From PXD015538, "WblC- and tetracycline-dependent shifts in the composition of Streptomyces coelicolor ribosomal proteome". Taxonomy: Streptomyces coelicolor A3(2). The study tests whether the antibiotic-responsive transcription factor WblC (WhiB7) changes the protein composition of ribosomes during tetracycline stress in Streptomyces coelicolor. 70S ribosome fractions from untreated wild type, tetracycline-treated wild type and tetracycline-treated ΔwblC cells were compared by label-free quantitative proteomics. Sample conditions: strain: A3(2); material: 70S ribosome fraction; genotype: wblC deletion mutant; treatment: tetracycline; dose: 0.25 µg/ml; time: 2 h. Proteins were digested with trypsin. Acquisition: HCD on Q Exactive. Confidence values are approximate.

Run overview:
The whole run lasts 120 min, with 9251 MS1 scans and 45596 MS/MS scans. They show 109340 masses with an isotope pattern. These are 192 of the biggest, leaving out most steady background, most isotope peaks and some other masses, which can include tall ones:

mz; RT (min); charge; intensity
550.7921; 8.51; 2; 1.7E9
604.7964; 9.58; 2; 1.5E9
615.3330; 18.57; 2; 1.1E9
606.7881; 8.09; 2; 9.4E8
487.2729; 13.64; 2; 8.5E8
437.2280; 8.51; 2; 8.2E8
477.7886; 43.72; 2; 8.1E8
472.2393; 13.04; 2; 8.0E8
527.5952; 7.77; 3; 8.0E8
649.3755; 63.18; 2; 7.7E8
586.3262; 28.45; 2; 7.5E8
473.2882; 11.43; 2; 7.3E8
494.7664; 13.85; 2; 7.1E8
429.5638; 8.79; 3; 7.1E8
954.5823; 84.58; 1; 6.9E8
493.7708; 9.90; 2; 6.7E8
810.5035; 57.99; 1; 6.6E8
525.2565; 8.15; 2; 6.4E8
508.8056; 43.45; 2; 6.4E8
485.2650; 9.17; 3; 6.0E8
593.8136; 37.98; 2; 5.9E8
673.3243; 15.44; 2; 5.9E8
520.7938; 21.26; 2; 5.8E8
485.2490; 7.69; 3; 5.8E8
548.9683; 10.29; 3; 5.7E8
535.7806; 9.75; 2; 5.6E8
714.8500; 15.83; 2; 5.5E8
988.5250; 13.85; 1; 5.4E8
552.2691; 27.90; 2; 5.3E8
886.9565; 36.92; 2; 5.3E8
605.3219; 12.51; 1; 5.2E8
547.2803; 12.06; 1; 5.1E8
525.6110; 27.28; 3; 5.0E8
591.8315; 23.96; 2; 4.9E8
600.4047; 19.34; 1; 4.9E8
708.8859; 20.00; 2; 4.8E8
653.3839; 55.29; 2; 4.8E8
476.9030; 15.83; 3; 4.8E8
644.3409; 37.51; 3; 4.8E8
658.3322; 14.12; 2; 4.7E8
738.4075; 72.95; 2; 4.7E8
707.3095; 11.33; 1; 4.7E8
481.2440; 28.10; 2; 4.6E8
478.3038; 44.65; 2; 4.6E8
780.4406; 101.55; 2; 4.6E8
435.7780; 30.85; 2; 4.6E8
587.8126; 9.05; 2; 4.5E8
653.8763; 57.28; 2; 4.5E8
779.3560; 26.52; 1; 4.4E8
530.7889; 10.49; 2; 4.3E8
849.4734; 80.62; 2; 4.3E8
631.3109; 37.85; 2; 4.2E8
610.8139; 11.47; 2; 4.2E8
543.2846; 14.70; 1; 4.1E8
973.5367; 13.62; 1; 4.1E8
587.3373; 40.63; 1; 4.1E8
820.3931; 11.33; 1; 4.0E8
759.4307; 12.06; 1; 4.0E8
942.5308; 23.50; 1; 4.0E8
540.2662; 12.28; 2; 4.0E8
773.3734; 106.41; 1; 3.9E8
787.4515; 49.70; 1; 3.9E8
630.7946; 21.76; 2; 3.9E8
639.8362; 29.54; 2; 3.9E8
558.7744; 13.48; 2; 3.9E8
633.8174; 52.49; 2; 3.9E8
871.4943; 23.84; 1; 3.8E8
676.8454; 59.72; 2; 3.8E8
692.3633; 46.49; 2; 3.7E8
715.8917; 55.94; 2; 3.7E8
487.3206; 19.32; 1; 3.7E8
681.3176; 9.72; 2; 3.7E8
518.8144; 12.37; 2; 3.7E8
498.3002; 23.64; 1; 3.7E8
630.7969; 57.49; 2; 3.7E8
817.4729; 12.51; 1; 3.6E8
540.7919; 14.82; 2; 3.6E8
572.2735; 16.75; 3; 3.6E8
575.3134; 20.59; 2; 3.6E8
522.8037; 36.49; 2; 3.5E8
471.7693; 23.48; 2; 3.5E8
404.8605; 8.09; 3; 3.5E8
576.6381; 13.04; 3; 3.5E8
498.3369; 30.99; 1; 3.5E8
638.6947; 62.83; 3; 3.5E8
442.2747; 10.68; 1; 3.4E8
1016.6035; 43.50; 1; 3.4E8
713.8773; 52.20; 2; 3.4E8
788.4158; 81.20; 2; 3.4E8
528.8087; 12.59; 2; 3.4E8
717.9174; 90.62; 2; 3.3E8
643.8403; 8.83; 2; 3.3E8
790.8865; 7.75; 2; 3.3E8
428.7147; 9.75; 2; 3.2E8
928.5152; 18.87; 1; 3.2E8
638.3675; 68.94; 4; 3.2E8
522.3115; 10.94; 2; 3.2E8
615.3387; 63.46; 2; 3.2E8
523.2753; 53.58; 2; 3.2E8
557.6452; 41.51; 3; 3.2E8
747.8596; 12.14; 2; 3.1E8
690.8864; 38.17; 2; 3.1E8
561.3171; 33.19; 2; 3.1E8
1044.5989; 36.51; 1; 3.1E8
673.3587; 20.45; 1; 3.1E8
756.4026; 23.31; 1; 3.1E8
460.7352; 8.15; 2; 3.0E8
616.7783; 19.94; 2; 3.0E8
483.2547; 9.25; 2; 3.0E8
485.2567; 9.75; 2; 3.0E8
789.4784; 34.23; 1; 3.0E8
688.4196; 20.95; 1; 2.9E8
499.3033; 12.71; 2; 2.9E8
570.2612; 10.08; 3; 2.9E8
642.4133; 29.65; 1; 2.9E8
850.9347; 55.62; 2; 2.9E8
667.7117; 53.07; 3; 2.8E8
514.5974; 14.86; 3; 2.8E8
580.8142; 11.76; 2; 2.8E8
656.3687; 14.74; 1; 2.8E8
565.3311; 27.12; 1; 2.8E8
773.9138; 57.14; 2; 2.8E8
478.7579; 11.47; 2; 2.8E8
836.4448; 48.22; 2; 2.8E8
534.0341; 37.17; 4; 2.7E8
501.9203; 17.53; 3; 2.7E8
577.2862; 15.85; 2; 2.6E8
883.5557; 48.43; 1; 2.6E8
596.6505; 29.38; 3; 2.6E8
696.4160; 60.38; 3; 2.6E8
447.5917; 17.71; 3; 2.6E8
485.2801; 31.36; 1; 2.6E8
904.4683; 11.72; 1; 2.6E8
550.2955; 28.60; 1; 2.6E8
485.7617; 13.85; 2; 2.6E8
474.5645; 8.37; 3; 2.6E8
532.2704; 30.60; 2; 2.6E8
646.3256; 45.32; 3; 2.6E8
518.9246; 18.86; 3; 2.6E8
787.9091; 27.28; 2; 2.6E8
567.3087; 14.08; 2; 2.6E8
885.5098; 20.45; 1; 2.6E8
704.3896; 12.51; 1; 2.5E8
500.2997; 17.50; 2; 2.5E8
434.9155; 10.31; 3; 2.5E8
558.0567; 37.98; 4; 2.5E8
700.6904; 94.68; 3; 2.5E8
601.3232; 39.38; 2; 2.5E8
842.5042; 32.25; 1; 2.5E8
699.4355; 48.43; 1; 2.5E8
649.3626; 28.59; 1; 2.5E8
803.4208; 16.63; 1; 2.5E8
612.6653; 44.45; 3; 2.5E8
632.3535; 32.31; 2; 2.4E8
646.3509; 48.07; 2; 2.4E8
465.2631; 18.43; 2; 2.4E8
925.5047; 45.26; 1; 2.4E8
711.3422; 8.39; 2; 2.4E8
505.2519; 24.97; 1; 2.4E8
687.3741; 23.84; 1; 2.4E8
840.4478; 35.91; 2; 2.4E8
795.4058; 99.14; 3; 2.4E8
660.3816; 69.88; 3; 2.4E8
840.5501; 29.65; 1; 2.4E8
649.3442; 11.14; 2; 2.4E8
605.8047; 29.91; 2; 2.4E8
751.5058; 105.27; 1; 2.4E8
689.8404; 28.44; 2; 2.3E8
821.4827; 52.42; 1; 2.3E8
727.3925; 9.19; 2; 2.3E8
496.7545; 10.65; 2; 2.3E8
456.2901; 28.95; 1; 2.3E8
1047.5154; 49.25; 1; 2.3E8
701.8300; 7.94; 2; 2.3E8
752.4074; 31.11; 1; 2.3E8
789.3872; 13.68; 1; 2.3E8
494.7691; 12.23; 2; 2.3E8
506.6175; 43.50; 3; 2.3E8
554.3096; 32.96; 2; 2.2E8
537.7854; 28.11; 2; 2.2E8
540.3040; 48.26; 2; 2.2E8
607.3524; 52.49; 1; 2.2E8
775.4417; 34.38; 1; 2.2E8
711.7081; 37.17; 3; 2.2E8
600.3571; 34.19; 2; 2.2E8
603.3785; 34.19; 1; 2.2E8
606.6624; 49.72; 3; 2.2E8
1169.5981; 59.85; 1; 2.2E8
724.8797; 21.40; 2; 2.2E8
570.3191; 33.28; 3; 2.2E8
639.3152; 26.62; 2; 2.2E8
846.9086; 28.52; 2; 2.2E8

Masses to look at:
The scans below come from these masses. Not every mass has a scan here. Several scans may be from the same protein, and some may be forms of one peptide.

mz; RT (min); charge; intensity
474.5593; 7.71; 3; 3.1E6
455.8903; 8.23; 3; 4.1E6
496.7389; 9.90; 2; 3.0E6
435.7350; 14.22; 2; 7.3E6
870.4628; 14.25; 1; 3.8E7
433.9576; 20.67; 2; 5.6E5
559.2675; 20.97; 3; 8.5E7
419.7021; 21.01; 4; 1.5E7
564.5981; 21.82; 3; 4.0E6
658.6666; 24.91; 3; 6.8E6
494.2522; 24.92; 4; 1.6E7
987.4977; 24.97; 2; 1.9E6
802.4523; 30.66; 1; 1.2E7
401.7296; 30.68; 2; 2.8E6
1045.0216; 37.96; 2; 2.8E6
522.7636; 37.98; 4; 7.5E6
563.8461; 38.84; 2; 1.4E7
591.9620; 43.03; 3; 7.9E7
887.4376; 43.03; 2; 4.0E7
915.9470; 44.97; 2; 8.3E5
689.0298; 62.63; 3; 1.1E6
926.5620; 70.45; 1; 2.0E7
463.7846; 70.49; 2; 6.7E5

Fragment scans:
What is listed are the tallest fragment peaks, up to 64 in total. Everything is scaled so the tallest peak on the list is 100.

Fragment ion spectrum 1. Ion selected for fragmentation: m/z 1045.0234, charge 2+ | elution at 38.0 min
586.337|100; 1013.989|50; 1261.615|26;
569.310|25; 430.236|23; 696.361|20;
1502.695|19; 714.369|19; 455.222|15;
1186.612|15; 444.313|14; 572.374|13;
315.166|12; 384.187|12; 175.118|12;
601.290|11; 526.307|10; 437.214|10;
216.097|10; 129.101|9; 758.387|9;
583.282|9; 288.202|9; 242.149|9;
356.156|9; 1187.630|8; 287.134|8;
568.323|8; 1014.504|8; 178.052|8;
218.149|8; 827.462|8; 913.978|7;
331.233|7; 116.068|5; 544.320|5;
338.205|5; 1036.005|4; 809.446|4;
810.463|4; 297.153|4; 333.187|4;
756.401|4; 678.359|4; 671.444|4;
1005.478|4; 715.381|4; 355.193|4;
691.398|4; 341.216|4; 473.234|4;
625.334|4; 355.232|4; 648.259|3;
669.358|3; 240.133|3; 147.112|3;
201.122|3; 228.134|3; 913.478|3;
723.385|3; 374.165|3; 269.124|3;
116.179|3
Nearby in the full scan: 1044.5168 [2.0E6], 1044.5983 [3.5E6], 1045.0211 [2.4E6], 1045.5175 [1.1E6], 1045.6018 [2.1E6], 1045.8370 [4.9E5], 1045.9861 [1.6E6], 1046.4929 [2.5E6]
Peptide matches:
1) FDENAAVILKNDGDPRGTR with an M+1 precursor (high)
Labelled peaks:
m/z 586.337: y5
m/z 569.310: y5-17
m/z 1502.695: b14
m/z 175.118: y1
m/z 758.387: y7
m/z 242.149: int AAV
m/z 568.323: y5-18
m/z 913.978: y17^2+ isotope
m/z 1036.005: precursor-17^2+
m/z 333.187: y3
m/z 756.401: y14^2+
m/z 355.232: int AAVI
m/z 648.259: b6
m/z 913.478: y17^2+

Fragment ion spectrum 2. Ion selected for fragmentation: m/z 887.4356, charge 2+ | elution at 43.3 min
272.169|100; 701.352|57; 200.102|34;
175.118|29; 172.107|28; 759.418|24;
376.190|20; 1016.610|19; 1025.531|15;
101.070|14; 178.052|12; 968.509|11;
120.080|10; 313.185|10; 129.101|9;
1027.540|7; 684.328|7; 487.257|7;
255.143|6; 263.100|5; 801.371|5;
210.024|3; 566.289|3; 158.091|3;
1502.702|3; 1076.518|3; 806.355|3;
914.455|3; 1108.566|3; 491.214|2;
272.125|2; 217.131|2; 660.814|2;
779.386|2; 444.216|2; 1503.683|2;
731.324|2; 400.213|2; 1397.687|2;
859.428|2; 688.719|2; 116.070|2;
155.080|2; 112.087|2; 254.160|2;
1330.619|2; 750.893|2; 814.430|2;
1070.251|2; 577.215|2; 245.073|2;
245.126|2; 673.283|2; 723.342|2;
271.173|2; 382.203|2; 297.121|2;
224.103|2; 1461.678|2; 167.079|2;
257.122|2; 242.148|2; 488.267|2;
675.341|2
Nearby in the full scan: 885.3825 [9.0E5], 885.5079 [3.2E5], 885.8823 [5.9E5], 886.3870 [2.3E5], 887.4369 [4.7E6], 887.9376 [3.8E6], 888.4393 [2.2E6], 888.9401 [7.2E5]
Peptide matches:
1) FDENAAVILKNDGDPR (very high)
Labelled peaks:
m/z 272.169: y2
m/z 175.118: y1
m/z 120.080: immonium F
m/z 1027.540: y9
m/z 255.143: y2-17
m/z 263.100: b2
m/z 801.371: y7
m/z 158.091: y1-17
m/z 1502.702: b14
m/z 914.455: y8
m/z 444.216: y4
m/z 112.087: immonium R-17
m/z 254.160: y2-18
m/z 577.215: b5
m/z 673.283: y6
m/z 257.122: int NAA
m/z 242.148: int AAV

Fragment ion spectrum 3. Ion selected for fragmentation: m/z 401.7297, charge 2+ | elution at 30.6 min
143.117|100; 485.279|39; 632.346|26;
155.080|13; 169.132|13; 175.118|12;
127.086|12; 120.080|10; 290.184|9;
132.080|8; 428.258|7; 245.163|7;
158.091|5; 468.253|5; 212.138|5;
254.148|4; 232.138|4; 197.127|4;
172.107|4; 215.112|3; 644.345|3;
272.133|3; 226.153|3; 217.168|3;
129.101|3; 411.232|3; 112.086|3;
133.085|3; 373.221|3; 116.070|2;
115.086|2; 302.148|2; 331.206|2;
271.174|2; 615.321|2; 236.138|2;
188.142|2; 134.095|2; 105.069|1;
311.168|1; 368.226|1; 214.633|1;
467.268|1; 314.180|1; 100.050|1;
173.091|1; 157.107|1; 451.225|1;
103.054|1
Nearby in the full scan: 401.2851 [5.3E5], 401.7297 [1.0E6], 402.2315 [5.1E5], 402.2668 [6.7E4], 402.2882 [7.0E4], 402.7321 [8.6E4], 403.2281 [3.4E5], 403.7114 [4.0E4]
Peptide matches:
1) [+57.0215]-IFGPVGR (high)
Labelled peaks:
m/z 143.117: a1
m/z 485.279: y5
m/z 632.346: y6
m/z 155.080: int GP
m/z 169.132: int PV-28
m/z 175.118: y1
m/z 127.086: int GP-28
m/z 120.080: immonium F
m/z 290.184: a2
m/z 428.258: y4
m/z 158.091: y1-17
m/z 468.253: y5-17
m/z 254.148: int GPV
m/z 232.138: y2
m/z 197.127: int PV
m/z 215.112: y2-17
m/z 411.232: y4-17
m/z 112.086: immonium R-17
m/z 302.148: int FGP
m/z 331.206: y3
m/z 615.321: y6-17
m/z 311.168: int GPVG
m/z 214.633: y4^2+
m/z 314.180: y3-17
m/z 157.107: y1-18

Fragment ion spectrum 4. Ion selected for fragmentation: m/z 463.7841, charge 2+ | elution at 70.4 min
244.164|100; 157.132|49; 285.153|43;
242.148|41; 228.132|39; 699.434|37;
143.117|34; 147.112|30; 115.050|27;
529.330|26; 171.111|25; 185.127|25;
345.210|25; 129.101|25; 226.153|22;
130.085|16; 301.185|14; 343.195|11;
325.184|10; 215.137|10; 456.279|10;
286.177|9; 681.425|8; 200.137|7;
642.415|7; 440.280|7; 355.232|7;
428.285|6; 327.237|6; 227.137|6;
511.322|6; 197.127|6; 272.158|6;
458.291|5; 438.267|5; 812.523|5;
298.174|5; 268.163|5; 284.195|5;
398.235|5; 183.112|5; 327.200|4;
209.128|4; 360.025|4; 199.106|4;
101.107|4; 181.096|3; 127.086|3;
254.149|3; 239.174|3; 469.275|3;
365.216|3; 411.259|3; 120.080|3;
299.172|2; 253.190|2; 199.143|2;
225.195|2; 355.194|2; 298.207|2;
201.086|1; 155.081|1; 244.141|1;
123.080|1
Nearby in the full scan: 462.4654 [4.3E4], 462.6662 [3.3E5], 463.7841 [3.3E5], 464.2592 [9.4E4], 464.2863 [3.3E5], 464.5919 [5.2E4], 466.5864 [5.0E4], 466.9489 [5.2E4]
Peptide matches:
1) [+43.0058]-ALGIALTPK (high)
Labelled peaks:
m/z 244.164: y2
m/z 157.132: int IA-28
m/z 285.153: b3
m/z 242.148: int GIA
m/z 228.132: b2
m/z 699.434: y7
m/z 143.117: int LG-28
m/z 147.112: y1
m/z 115.050: b1
m/z 529.330: y5
m/z 171.111: int LG
m/z 185.127: int IA
m/z 345.210: y3
m/z 129.101: y1-18
m/z 226.153: y2-18
m/z 130.085: y1-17
m/z 215.137: int LT
m/z 681.425: y7-18
m/z 200.137: a2
m/z 642.415: y6
m/z 440.280: y4-18
m/z 355.232: int LGIA
m/z 227.137: y2-17
m/z 511.322: y5-18
m/z 197.127: int LT-18
m/z 458.291: y4
m/z 812.523: y8
m/z 284.195: int LGI
m/z 398.235: b4
m/z 327.200: y3-18
m/z 199.106: int TP
m/z 101.107: immonium K
m/z 181.096: int TP-18
m/z 469.275: b5

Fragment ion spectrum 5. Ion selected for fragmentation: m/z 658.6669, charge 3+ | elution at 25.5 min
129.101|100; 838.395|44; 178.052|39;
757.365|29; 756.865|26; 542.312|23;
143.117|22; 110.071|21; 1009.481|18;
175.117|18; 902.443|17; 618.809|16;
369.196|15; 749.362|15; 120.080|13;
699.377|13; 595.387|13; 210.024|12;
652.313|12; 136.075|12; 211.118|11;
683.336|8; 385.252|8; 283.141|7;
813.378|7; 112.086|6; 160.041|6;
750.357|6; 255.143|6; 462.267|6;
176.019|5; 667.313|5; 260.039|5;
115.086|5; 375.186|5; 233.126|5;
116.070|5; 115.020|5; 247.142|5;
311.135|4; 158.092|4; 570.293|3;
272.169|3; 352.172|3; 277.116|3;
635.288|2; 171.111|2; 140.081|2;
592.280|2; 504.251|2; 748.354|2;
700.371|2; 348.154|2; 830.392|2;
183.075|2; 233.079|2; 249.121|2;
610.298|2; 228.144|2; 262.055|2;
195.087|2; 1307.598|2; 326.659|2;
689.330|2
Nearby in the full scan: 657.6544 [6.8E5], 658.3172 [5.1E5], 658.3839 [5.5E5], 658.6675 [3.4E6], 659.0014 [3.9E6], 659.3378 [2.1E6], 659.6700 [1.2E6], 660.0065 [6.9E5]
Peptide matches:
1) AVKYFEARPYPPGEHGR (very high)
Labelled peaks:
m/z 838.395: y14^2+
m/z 757.365: y13^2+ isotope
m/z 756.865: y13^2+
m/z 143.117: a2
m/z 110.071: immonium H
m/z 1009.481: y9
m/z 175.117: y1
m/z 902.443: y15^2+
m/z 618.809: y11^2+
m/z 369.196: y3
m/z 749.362: y7
m/z 120.080: immonium F
m/z 652.313: y6
m/z 136.075: immonium Y
m/z 683.336: y12^2+
m/z 283.141: int YF-28
m/z 112.086: immonium R-17
m/z 462.267: b4
m/z 375.186: y7^2+
m/z 311.135: int YF
m/z 158.092: y1-17
m/z 352.172: y3-17
m/z 277.116: int FE
m/z 635.288: y6-17
m/z 171.111: b2
m/z 504.251: int FEAR
m/z 748.354: y13-17^2+
m/z 348.154: int FEA
m/z 249.121: int FE-28
m/z 610.298: y11-17^2+
m/z 228.144: int AR
m/z 195.087: int HG
m/z 326.659: y6^2+

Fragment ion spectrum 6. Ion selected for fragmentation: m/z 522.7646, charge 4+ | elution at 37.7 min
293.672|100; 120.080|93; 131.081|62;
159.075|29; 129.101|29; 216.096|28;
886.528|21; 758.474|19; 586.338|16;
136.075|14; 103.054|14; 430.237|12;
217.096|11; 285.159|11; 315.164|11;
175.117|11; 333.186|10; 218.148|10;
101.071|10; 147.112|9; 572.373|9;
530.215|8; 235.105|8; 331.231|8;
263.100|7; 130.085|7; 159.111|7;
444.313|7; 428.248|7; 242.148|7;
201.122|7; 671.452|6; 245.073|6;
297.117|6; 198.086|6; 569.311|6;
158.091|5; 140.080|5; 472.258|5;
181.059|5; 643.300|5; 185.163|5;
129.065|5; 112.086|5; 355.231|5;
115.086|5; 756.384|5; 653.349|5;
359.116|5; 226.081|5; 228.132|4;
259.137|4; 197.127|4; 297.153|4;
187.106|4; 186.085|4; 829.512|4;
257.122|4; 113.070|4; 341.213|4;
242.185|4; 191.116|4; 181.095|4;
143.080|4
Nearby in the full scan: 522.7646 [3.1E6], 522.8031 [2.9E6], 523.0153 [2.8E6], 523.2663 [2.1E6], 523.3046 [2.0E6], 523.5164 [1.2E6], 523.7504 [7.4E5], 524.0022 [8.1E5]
Against scan 2, the neutral mass is about 314.17 Da heavier. Recurring here: scan 2's b2 and y1. Moved by the same mass: scan 2's y2 to 586.338 (y5 here).
Peptide matches:
1) FDENAAVILKNDGDPRGTR (low)
Labelled peaks:
m/z 293.672: y5^2+
m/z 120.080: immonium F
m/z 586.338: y5
m/z 285.159: y5-17^2+
m/z 175.117: y1
m/z 333.186: y3
m/z 235.105: a2
m/z 263.100: b2
m/z 242.148: int AAV
m/z 569.311: y5-17
m/z 158.091: y1-17
m/z 472.258: y4-17
m/z 112.086: immonium R-17
m/z 355.231: int AAVI
m/z 359.116: int DEN
m/z 259.137: y2-17
m/z 257.122: int NAA
Probably mixed in: SAGASVQLLAK [z=2] - y1 147.112, b2 159.075, b3 216.096, y2 218.148, y3 331.231, y4 444.313, y5 572.373, y7 758.474, y8 829.512, y9 886.528

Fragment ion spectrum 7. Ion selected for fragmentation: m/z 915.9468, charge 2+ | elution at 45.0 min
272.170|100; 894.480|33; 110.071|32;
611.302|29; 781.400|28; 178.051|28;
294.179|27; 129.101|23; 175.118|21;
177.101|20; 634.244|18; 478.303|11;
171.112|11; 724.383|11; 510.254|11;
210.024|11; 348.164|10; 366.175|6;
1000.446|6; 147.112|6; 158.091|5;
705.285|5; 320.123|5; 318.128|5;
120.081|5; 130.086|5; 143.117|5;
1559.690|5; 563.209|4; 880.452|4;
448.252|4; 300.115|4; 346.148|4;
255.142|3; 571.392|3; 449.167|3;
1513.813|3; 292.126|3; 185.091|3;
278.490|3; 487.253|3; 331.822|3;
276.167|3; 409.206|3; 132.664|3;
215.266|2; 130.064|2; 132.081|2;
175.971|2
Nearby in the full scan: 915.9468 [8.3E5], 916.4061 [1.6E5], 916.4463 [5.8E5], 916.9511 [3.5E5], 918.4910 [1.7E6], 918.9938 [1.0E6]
Peptide matches:
1) [+57.0215]-FDENAAVILKNDGDPR (low)
Labelled peaks:
m/z 272.170: y2
m/z 175.118: y1
m/z 177.101: a1
m/z 634.244: b5
m/z 158.091: y1-17
m/z 705.285: b6
m/z 320.123: b2
m/z 120.081: immonium F
m/z 563.209: b4
m/z 255.142: y2-17
m/z 449.167: b3
m/z 292.126: a2

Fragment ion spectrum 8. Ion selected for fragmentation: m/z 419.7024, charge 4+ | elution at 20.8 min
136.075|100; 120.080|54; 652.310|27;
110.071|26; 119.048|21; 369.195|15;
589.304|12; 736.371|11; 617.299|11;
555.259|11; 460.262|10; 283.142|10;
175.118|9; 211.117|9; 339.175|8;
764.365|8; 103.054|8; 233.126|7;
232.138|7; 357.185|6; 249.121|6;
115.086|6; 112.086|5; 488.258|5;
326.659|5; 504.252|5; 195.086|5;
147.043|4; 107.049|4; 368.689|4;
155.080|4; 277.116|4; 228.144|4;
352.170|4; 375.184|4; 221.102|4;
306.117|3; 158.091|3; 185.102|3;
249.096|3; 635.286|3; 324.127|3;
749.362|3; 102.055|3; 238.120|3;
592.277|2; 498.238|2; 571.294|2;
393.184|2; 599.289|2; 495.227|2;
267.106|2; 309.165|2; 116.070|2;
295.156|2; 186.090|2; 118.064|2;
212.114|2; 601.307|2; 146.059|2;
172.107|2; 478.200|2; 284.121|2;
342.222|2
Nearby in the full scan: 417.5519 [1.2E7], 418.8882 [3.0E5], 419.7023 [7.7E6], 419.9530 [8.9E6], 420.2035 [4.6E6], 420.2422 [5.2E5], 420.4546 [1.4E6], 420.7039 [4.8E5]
Against scan 5, the neutral mass is about 298.20 Da lighter. The peaks in common include scan 5's y1, y3, y6, y6^2+, y7 and y7^2+.
Peptide matches:
1) YFEARPYPPGEHGR (very high)
Labelled peaks:
m/z 136.075: immonium Y
m/z 120.080: immonium F
m/z 652.310: y6
m/z 110.071: immonium H
m/z 369.195: y3
m/z 736.371: a6
m/z 555.259: y5
m/z 283.142: a2
m/z 175.118: y1
m/z 339.175: int EAR-18
m/z 764.365: b6
m/z 232.138: y2
m/z 357.185: int EAR
m/z 249.121: int FE-28
m/z 112.086: immonium R-17
m/z 488.258: int ARPY
m/z 326.659: y6^2+
m/z 504.252: int FEAR
m/z 195.086: int HG
m/z 155.080: int PG
m/z 277.116: int FE
m/z 228.144: int AR
m/z 352.170: y3-17
m/z 375.184: y7^2+
m/z 306.117: int GEH-18
m/z 158.091: y1-17
m/z 185.102: y3^2+
m/z 249.096: int EH-18
m/z 635.286: y6-17
m/z 324.127: int GEH
m/z 749.362: y7
m/z 102.055: immonium E
m/z 498.238: y4
m/z 267.106: int EH
m/z 478.200: int PGEHG
m/z 284.121: int PGE

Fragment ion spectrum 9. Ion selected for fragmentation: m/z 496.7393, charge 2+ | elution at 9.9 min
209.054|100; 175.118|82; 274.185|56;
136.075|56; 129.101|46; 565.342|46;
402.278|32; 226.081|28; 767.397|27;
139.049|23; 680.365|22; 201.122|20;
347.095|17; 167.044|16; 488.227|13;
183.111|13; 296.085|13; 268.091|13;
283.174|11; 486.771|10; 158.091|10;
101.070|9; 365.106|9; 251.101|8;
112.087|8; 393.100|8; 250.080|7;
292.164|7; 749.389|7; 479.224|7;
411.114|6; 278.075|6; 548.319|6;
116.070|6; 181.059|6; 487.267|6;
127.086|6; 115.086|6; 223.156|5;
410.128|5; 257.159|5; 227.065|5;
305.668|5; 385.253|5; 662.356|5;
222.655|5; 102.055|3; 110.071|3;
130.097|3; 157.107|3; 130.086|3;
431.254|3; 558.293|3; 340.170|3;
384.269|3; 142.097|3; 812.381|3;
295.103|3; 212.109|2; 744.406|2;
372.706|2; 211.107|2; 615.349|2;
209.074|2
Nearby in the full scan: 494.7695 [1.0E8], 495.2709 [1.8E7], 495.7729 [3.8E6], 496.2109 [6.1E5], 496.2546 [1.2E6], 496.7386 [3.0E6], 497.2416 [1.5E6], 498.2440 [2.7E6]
Peptide matches:
1) [-17.0265]-QNSDYKVR (very high)
Labelled peaks:
m/z 209.054: b2-17
m/z 175.118: y1
m/z 274.185: y2
m/z 136.075: immonium Y
m/z 565.342: y4
m/z 402.278: y3
m/z 226.081: b2
m/z 767.397: y6
m/z 680.365: y5
m/z 488.227: precursor-17^2+
m/z 296.085: b3-17
m/z 283.174: y4^2+
m/z 158.091: y1-17
m/z 101.070: immonium Q
m/z 112.087: immonium R-17
m/z 292.164: int YK
m/z 749.389: y6-18
m/z 411.114: b4-17
m/z 548.319: y4-17
m/z 410.128: b4-18
m/z 257.159: y2-17
m/z 385.253: y3-17
m/z 662.356: y5-18
m/z 157.107: y1-18
m/z 384.269: y3-18
m/z 295.103: b3-18

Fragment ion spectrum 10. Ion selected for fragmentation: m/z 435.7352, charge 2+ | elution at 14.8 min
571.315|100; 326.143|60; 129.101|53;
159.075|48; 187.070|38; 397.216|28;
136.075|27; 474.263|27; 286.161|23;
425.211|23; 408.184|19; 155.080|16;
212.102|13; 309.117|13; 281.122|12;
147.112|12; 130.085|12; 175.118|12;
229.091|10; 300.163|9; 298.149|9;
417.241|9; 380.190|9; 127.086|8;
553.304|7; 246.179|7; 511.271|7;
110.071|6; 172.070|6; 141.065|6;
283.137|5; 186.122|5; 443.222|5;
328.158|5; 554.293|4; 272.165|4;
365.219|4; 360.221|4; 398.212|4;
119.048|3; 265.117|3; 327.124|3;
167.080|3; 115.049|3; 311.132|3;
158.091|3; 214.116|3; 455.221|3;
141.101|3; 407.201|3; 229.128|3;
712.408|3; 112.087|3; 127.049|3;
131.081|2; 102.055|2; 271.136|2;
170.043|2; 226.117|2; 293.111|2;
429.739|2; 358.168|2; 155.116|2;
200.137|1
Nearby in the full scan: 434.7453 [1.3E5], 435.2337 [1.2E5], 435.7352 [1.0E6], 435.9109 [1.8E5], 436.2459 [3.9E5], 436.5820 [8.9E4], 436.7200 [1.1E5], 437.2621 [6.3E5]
Peptide matches:
1) DAIPGGNVK (very high)
Labelled peaks:
m/z 571.315: y6
m/z 326.143: int PGGN
m/z 129.101: y1-18
m/z 159.075: a2
m/z 187.070: b2
m/z 474.263: y5
m/z 286.161: y6^2+
m/z 425.211: int PGGNV
m/z 155.080: int PG
m/z 212.102: int PGG
m/z 147.112: y1
m/z 130.085: y1-17
m/z 229.091: int GGN
m/z 417.241: y4
m/z 127.086: int PG-28
m/z 246.179: y2
m/z 172.070: int GN
m/z 186.122: int NV-28
m/z 328.158: int GGNV
m/z 554.293: y6-17
m/z 360.221: y3
m/z 115.049: int GG
m/z 214.116: int NV
m/z 271.136: int GNV

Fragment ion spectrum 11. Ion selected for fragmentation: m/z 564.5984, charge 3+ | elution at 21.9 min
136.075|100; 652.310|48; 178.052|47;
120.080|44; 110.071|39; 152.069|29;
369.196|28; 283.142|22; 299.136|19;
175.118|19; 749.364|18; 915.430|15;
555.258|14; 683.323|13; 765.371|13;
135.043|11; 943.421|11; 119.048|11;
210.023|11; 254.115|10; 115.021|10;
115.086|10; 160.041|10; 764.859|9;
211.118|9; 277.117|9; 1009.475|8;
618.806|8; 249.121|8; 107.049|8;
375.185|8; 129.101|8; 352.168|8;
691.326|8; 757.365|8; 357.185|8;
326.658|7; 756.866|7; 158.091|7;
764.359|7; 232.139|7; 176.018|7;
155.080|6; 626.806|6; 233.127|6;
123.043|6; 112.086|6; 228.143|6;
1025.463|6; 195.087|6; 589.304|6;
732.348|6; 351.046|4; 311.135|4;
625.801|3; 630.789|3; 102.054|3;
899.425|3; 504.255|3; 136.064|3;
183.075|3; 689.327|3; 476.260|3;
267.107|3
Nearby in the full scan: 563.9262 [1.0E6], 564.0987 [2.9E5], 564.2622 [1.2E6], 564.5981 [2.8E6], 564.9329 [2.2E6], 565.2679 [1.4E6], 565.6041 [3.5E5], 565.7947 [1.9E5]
Compared with scan 8, this peptide measures about 15.99 Da heavier. The peaks in common include that scan's y1, y2, y3, y5, y6, y6^2+, y7 and y7^2+.
Peptide matches:
1) YFEARP[+15.9949]YPPGEHGR (moderate)
Labelled peaks:
m/z 136.075: immonium Y
m/z 652.310: y6
m/z 120.080: immonium F
m/z 110.071: immonium H
m/z 369.196: y3
m/z 283.142: a2
m/z 175.118: y1
m/z 749.364: y7
m/z 915.430: a7
m/z 555.258: y5
m/z 943.421: b7
m/z 764.859: y13^2+
m/z 277.117: int FE
m/z 249.121: int FE-28
m/z 375.185: y7^2+
m/z 352.168: y3-17
m/z 691.326: y12^2+
m/z 357.185: int EAR
m/z 326.658: y6^2+
m/z 158.091: y1-17
m/z 232.139: y2
m/z 155.080: int PG
m/z 626.806: y11^2+
m/z 112.086: immonium R-17
m/z 228.143: int AR
m/z 1025.463: y9
m/z 195.087: int HG
m/z 311.135: b2
m/z 102.054: immonium E
m/z 504.255: int FEAR
m/z 267.107: int EH

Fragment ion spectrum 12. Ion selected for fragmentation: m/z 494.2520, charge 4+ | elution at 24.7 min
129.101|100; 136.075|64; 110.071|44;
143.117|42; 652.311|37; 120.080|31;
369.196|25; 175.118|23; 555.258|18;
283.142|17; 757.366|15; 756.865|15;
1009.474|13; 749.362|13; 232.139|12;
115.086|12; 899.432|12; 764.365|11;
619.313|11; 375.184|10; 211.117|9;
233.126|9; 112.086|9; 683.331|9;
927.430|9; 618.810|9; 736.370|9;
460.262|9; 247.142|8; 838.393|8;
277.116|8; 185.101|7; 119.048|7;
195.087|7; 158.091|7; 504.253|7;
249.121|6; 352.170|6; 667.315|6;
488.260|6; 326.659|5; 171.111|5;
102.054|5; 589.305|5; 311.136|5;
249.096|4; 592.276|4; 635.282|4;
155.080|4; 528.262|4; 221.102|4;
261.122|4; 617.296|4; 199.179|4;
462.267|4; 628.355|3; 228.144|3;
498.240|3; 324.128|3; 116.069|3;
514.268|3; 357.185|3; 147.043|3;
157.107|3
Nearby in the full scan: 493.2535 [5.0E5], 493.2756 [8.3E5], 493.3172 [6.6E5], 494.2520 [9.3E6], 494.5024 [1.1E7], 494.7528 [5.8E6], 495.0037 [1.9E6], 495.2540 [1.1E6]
The same neutral mass as scan 5, in a different charge state. Recurring here: that scan's y6^2+, y7, y7^2+, y9, y11^2+, y12^2+, y13^2+ and y14^2+.
Peptide matches:
1) AVKYFEARPYPPGEHGR (very high)
Labelled peaks:
m/z 136.075: immonium Y
m/z 110.071: immonium H
m/z 143.117: a2
m/z 652.311: y6
m/z 120.080: immonium F
m/z 369.196: y3
m/z 175.118: y1
m/z 555.258: y5
m/z 283.142: int YF-28
m/z 757.366: y13^2+ isotope
m/z 756.865: y13^2+
m/z 1009.474: y9
m/z 749.362: y7
m/z 232.139: y2
m/z 619.313: y11^2+ isotope
m/z 375.184: y7^2+
m/z 233.126: int PY-28
m/z 112.086: immonium R-17
m/z 683.331: y12^2+
m/z 618.810: y11^2+
m/z 838.393: y14^2+
m/z 277.116: int FE
m/z 185.101: y3^2+
m/z 195.087: int HG
m/z 158.091: y1-17
m/z 504.253: int FEAR
m/z 249.121: int FE-28
m/z 352.170: y3-17
m/z 488.260: int ARPY
m/z 326.659: y6^2+
m/z 171.111: b2
m/z 102.054: immonium E
m/z 311.136: int YF
m/z 635.282: y6-17
m/z 155.080: int PG
m/z 261.122: int PY
m/z 462.267: b4
m/z 228.144: int AR
m/z 498.240: y4
m/z 324.128: int GEH
m/z 357.185: int EAR
m/z 157.107: y1-18

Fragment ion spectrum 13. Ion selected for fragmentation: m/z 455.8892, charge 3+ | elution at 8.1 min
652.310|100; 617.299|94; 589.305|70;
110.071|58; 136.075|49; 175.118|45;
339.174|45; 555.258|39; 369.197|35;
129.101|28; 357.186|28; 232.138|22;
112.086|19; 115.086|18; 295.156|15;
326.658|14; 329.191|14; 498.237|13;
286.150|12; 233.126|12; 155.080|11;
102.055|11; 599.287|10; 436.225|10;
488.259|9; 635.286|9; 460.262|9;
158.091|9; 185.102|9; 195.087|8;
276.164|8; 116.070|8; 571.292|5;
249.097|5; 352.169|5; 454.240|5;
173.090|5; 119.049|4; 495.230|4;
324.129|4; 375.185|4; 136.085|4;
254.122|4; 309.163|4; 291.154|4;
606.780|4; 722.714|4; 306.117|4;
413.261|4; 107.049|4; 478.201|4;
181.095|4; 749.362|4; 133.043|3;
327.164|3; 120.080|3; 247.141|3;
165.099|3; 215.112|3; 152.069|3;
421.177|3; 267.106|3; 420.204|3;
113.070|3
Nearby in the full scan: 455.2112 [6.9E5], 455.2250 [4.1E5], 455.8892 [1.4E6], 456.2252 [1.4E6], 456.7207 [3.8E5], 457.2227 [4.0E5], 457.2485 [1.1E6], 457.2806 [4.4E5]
Compared with scan 8, the neutral mass is about 310.13 Da lighter. Shared peaks include that scan's y3, y3^2+, y4, y5, y6, y6^2+, y7 and y7^2+. Shifted by that mass: that scan's b6 to 454.240 (b4 here).
Peptide matches:
1) EARPYPPGEHGR (very high)
Labelled peaks:
m/z 652.310: y6
m/z 617.299: b5
m/z 589.305: a5
m/z 110.071: immonium H
m/z 136.075: immonium Y
m/z 175.118: y1
m/z 339.174: b3-18
m/z 555.258: y5
m/z 369.197: y3
m/z 357.186: b3
m/z 232.138: y2
m/z 112.086: immonium R-17
m/z 326.658: y6^2+
m/z 329.191: a3
m/z 498.237: y4
m/z 155.080: int PG
m/z 102.055: a1
m/z 599.287: b5-18
m/z 436.225: b4-18
m/z 488.259: int ARPY
m/z 635.286: y6-17
m/z 158.091: y1-17
m/z 185.102: y3^2+
m/z 195.087: int HG
m/z 249.097: int EH-18
m/z 352.169: y3-17
m/z 454.240: b4
m/z 173.090: a2
m/z 324.129: int GEH
m/z 375.185: y7^2+
m/z 306.117: int GEH-18
m/z 478.201: int PGEHG
m/z 749.362: y7
m/z 215.112: y2-17
m/z 421.177: int PGEH
m/z 267.106: int EH

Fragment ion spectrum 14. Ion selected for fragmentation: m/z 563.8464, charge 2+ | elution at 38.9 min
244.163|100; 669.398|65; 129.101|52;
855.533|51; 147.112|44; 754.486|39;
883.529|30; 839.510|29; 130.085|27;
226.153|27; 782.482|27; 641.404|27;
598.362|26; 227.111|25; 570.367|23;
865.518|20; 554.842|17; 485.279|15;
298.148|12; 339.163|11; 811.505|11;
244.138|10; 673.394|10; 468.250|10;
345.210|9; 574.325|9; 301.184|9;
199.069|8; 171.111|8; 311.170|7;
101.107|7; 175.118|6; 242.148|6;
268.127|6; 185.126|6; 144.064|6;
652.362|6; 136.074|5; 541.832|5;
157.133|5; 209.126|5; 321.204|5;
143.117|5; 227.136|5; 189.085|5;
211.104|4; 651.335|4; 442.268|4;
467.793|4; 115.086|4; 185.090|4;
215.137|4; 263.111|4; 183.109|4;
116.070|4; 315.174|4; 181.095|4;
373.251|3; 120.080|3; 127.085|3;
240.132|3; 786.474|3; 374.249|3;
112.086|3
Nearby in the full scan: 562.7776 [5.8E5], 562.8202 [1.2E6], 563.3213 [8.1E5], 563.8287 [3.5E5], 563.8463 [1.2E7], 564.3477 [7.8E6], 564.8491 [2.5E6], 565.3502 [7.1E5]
Against scan 4, the neutral mass is about 200.12 Da heavier. The peaks in common include that scan's y1, y2 and y3. Shifted by that mass: that scan's b1 to 315.174 (b3 here), b3 to 485.279 (b5 here), b4 to 598.362 (b6 here), b5 to 669.398 (b7 here).
Peptide matches:
1) SRALGIALTPK (very high)
Labelled peaks:
m/z 244.163: y2
m/z 669.398: b7
m/z 129.101: y1-18
m/z 855.533: a9
m/z 147.112: y1
m/z 754.486: a8
m/z 883.529: b9
m/z 130.085: y1-17
m/z 226.153: y2-18
m/z 782.482: b8
m/z 641.404: a7
m/z 598.362: b6
m/z 227.111: b2-17
m/z 570.367: a6
m/z 865.518: b9-18
m/z 554.842: precursor-18^2+
m/z 485.279: b5
m/z 298.148: b3-17
m/z 244.138: b2
m/z 468.250: b5-17
m/z 345.210: y3
m/z 171.111: int LG
m/z 101.107: immonium K
m/z 242.148: int ALG
m/z 185.126: int AL
m/z 157.133: int AL-28
m/z 143.117: int LG-28
m/z 227.136: y2-17
m/z 442.268: b9^2+
m/z 215.137: int LT
m/z 315.174: b3
m/z 112.086: immonium R-17

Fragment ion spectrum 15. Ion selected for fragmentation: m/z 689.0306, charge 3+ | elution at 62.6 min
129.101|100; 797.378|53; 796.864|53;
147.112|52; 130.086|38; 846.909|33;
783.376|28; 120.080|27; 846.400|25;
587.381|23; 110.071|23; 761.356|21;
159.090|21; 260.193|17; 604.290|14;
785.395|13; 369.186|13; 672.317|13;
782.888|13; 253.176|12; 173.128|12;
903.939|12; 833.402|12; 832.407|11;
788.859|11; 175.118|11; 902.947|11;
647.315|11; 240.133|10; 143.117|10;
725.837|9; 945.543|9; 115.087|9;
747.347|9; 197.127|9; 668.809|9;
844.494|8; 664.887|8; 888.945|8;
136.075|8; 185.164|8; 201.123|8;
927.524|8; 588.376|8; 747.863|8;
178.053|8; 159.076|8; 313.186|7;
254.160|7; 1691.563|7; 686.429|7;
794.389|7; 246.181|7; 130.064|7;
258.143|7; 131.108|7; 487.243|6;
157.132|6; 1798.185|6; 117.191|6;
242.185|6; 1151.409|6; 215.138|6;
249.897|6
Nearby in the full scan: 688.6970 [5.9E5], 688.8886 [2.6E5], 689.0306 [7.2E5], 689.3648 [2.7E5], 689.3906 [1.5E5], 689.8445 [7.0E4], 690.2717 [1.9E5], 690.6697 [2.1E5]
Peptide matches:
1) RPDGSYIRFDENAAVILK with an M+1 precursor (very high)
Labelled peaks:
m/z 129.101: y1-18
m/z 796.864: b14^2+
m/z 147.112: y1
m/z 130.086: y1-17
m/z 120.080: immonium F
m/z 846.400: b15^2+
m/z 761.356: b13^2+
m/z 260.193: y2
m/z 604.290: b10^2+
m/z 369.186: b3
m/z 902.947: b16^2+
m/z 725.837: b12^2+
m/z 668.809: b11^2+
m/z 136.075: immonium Y
m/z 254.160: b2
m/z 242.185: y2-18

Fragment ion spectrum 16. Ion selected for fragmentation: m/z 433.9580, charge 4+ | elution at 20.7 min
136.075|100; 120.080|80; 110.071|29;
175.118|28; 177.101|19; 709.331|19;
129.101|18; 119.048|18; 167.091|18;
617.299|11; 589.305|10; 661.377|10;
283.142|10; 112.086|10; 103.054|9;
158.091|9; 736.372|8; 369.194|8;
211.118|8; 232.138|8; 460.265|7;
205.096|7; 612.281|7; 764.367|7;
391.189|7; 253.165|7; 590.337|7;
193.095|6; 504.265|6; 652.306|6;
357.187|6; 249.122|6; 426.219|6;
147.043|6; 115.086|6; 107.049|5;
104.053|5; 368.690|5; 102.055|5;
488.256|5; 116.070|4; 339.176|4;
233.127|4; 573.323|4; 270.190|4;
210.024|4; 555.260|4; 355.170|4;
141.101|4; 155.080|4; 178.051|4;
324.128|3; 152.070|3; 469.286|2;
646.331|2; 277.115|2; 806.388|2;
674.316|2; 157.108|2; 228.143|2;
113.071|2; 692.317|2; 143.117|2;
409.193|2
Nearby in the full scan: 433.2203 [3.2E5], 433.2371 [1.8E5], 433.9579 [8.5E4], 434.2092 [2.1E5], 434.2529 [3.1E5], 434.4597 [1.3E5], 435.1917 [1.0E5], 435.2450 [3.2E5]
Against scan 8, the neutral mass is about 57.02 Da heavier. The peaks in common include scan 8's b6, y1 and y2. Moved by the same mass, divided by the ion's charge: scan 8's y3 to 426.219, y4 to 555.260, y5 to 612.281, y6 to 709.331, y6^2+ to 355.170.
Peptide matches:
1) YFEARPYPPGEH[+57.0215]GR (moderate)
Labelled peaks:
m/z 136.075: immonium Y
m/z 120.080: immonium F
m/z 110.071: immonium H
m/z 175.118: y1
m/z 709.331: y6
m/z 283.142: a2
m/z 112.086: immonium R-17
m/z 158.091: y1-17
m/z 736.372: a6
m/z 232.138: y2
m/z 205.096: y3-17^2+
m/z 612.281: y5
m/z 764.367: b6
m/z 357.187: int EAR
m/z 249.122: int FE-28
m/z 426.219: y3
m/z 102.055: immonium E
m/z 488.256: int ARPY
m/z 339.176: int EAR-18
m/z 555.260: y4
m/z 355.170: y6^2+
m/z 155.080: int PG
m/z 324.128: int EH[+57.0215]
m/z 277.115: int FE
m/z 806.388: y7
m/z 157.108: y1-18
m/z 228.143: int AR
m/z 409.193: y3-17

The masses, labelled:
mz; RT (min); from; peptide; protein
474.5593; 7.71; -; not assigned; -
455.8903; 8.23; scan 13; EARPYPPGEHGR; rpsD
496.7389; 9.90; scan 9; [-17.0265]-QNSDYKVR; rpsD
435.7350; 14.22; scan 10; DAIPGGNVK; rplN
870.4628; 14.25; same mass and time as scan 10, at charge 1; DAIPGGNVK; rplN
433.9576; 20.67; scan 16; YFEARPYPPGEH[+57.0215]GR (uncertain); rpsD, if the peptide is right
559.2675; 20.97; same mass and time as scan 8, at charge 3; YFEARPYPPGEHGR; rpsD
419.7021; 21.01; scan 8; YFEARPYPPGEHGR; rpsD
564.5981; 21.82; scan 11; YFEARP[+15.9949]YPPGEHGR (uncertain); rpsD, if the peptide is right
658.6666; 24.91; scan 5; AVKYFEARPYPPGEHGR; rpsD
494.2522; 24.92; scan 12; AVKYFEARPYPPGEHGR; rpsD
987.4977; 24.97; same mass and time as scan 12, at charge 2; AVKYFEARPYPPGEHGR; rpsD
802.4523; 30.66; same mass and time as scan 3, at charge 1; [+57.0215]-IFGPVGR; rplN
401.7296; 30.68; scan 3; [+57.0215]-IFGPVGR; rplN
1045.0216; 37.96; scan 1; FDENAAVILKNDGDPRGTR with an M+1 precursor; rplN
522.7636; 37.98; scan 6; FDENAAVILKNDGDPRGTR (uncertain); rplN, if the peptide is right
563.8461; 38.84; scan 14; SRALGIALTPK; rpsD
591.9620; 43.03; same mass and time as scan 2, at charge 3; FDENAAVILKNDGDPR; rplN
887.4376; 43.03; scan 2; FDENAAVILKNDGDPR; rplN
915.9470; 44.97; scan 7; [+57.0215]-FDENAAVILKNDGDPR (only a guess); rplN, if the peptide is right
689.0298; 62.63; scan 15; RPDGSYIRFDENAAVILK with an M+1 precursor; rplN
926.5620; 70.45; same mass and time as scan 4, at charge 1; [+43.0058]-ALGIALTPK; rpsD
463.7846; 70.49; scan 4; [+43.0058]-ALGIALTPK; rpsD

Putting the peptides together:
- Scans 1, 2, 3, 10 and 15: 5 peptides of Large ribosomal subunit protein uL14 (rplN, Q9L0D0). These scans cover residues 45-53 and 71-104 of its 122 residues. Scans 6 and 7 may belong here too.
- Scans 4, 5, 8, 9, 12, 13 and 14: 6 peptides of Small ribosomal subunit protein uS4 (rpsD, Q9KXP5). These scans cover residues 12-39 and 43-50 of its 204 residues. Scans 11 and 16 may belong here too.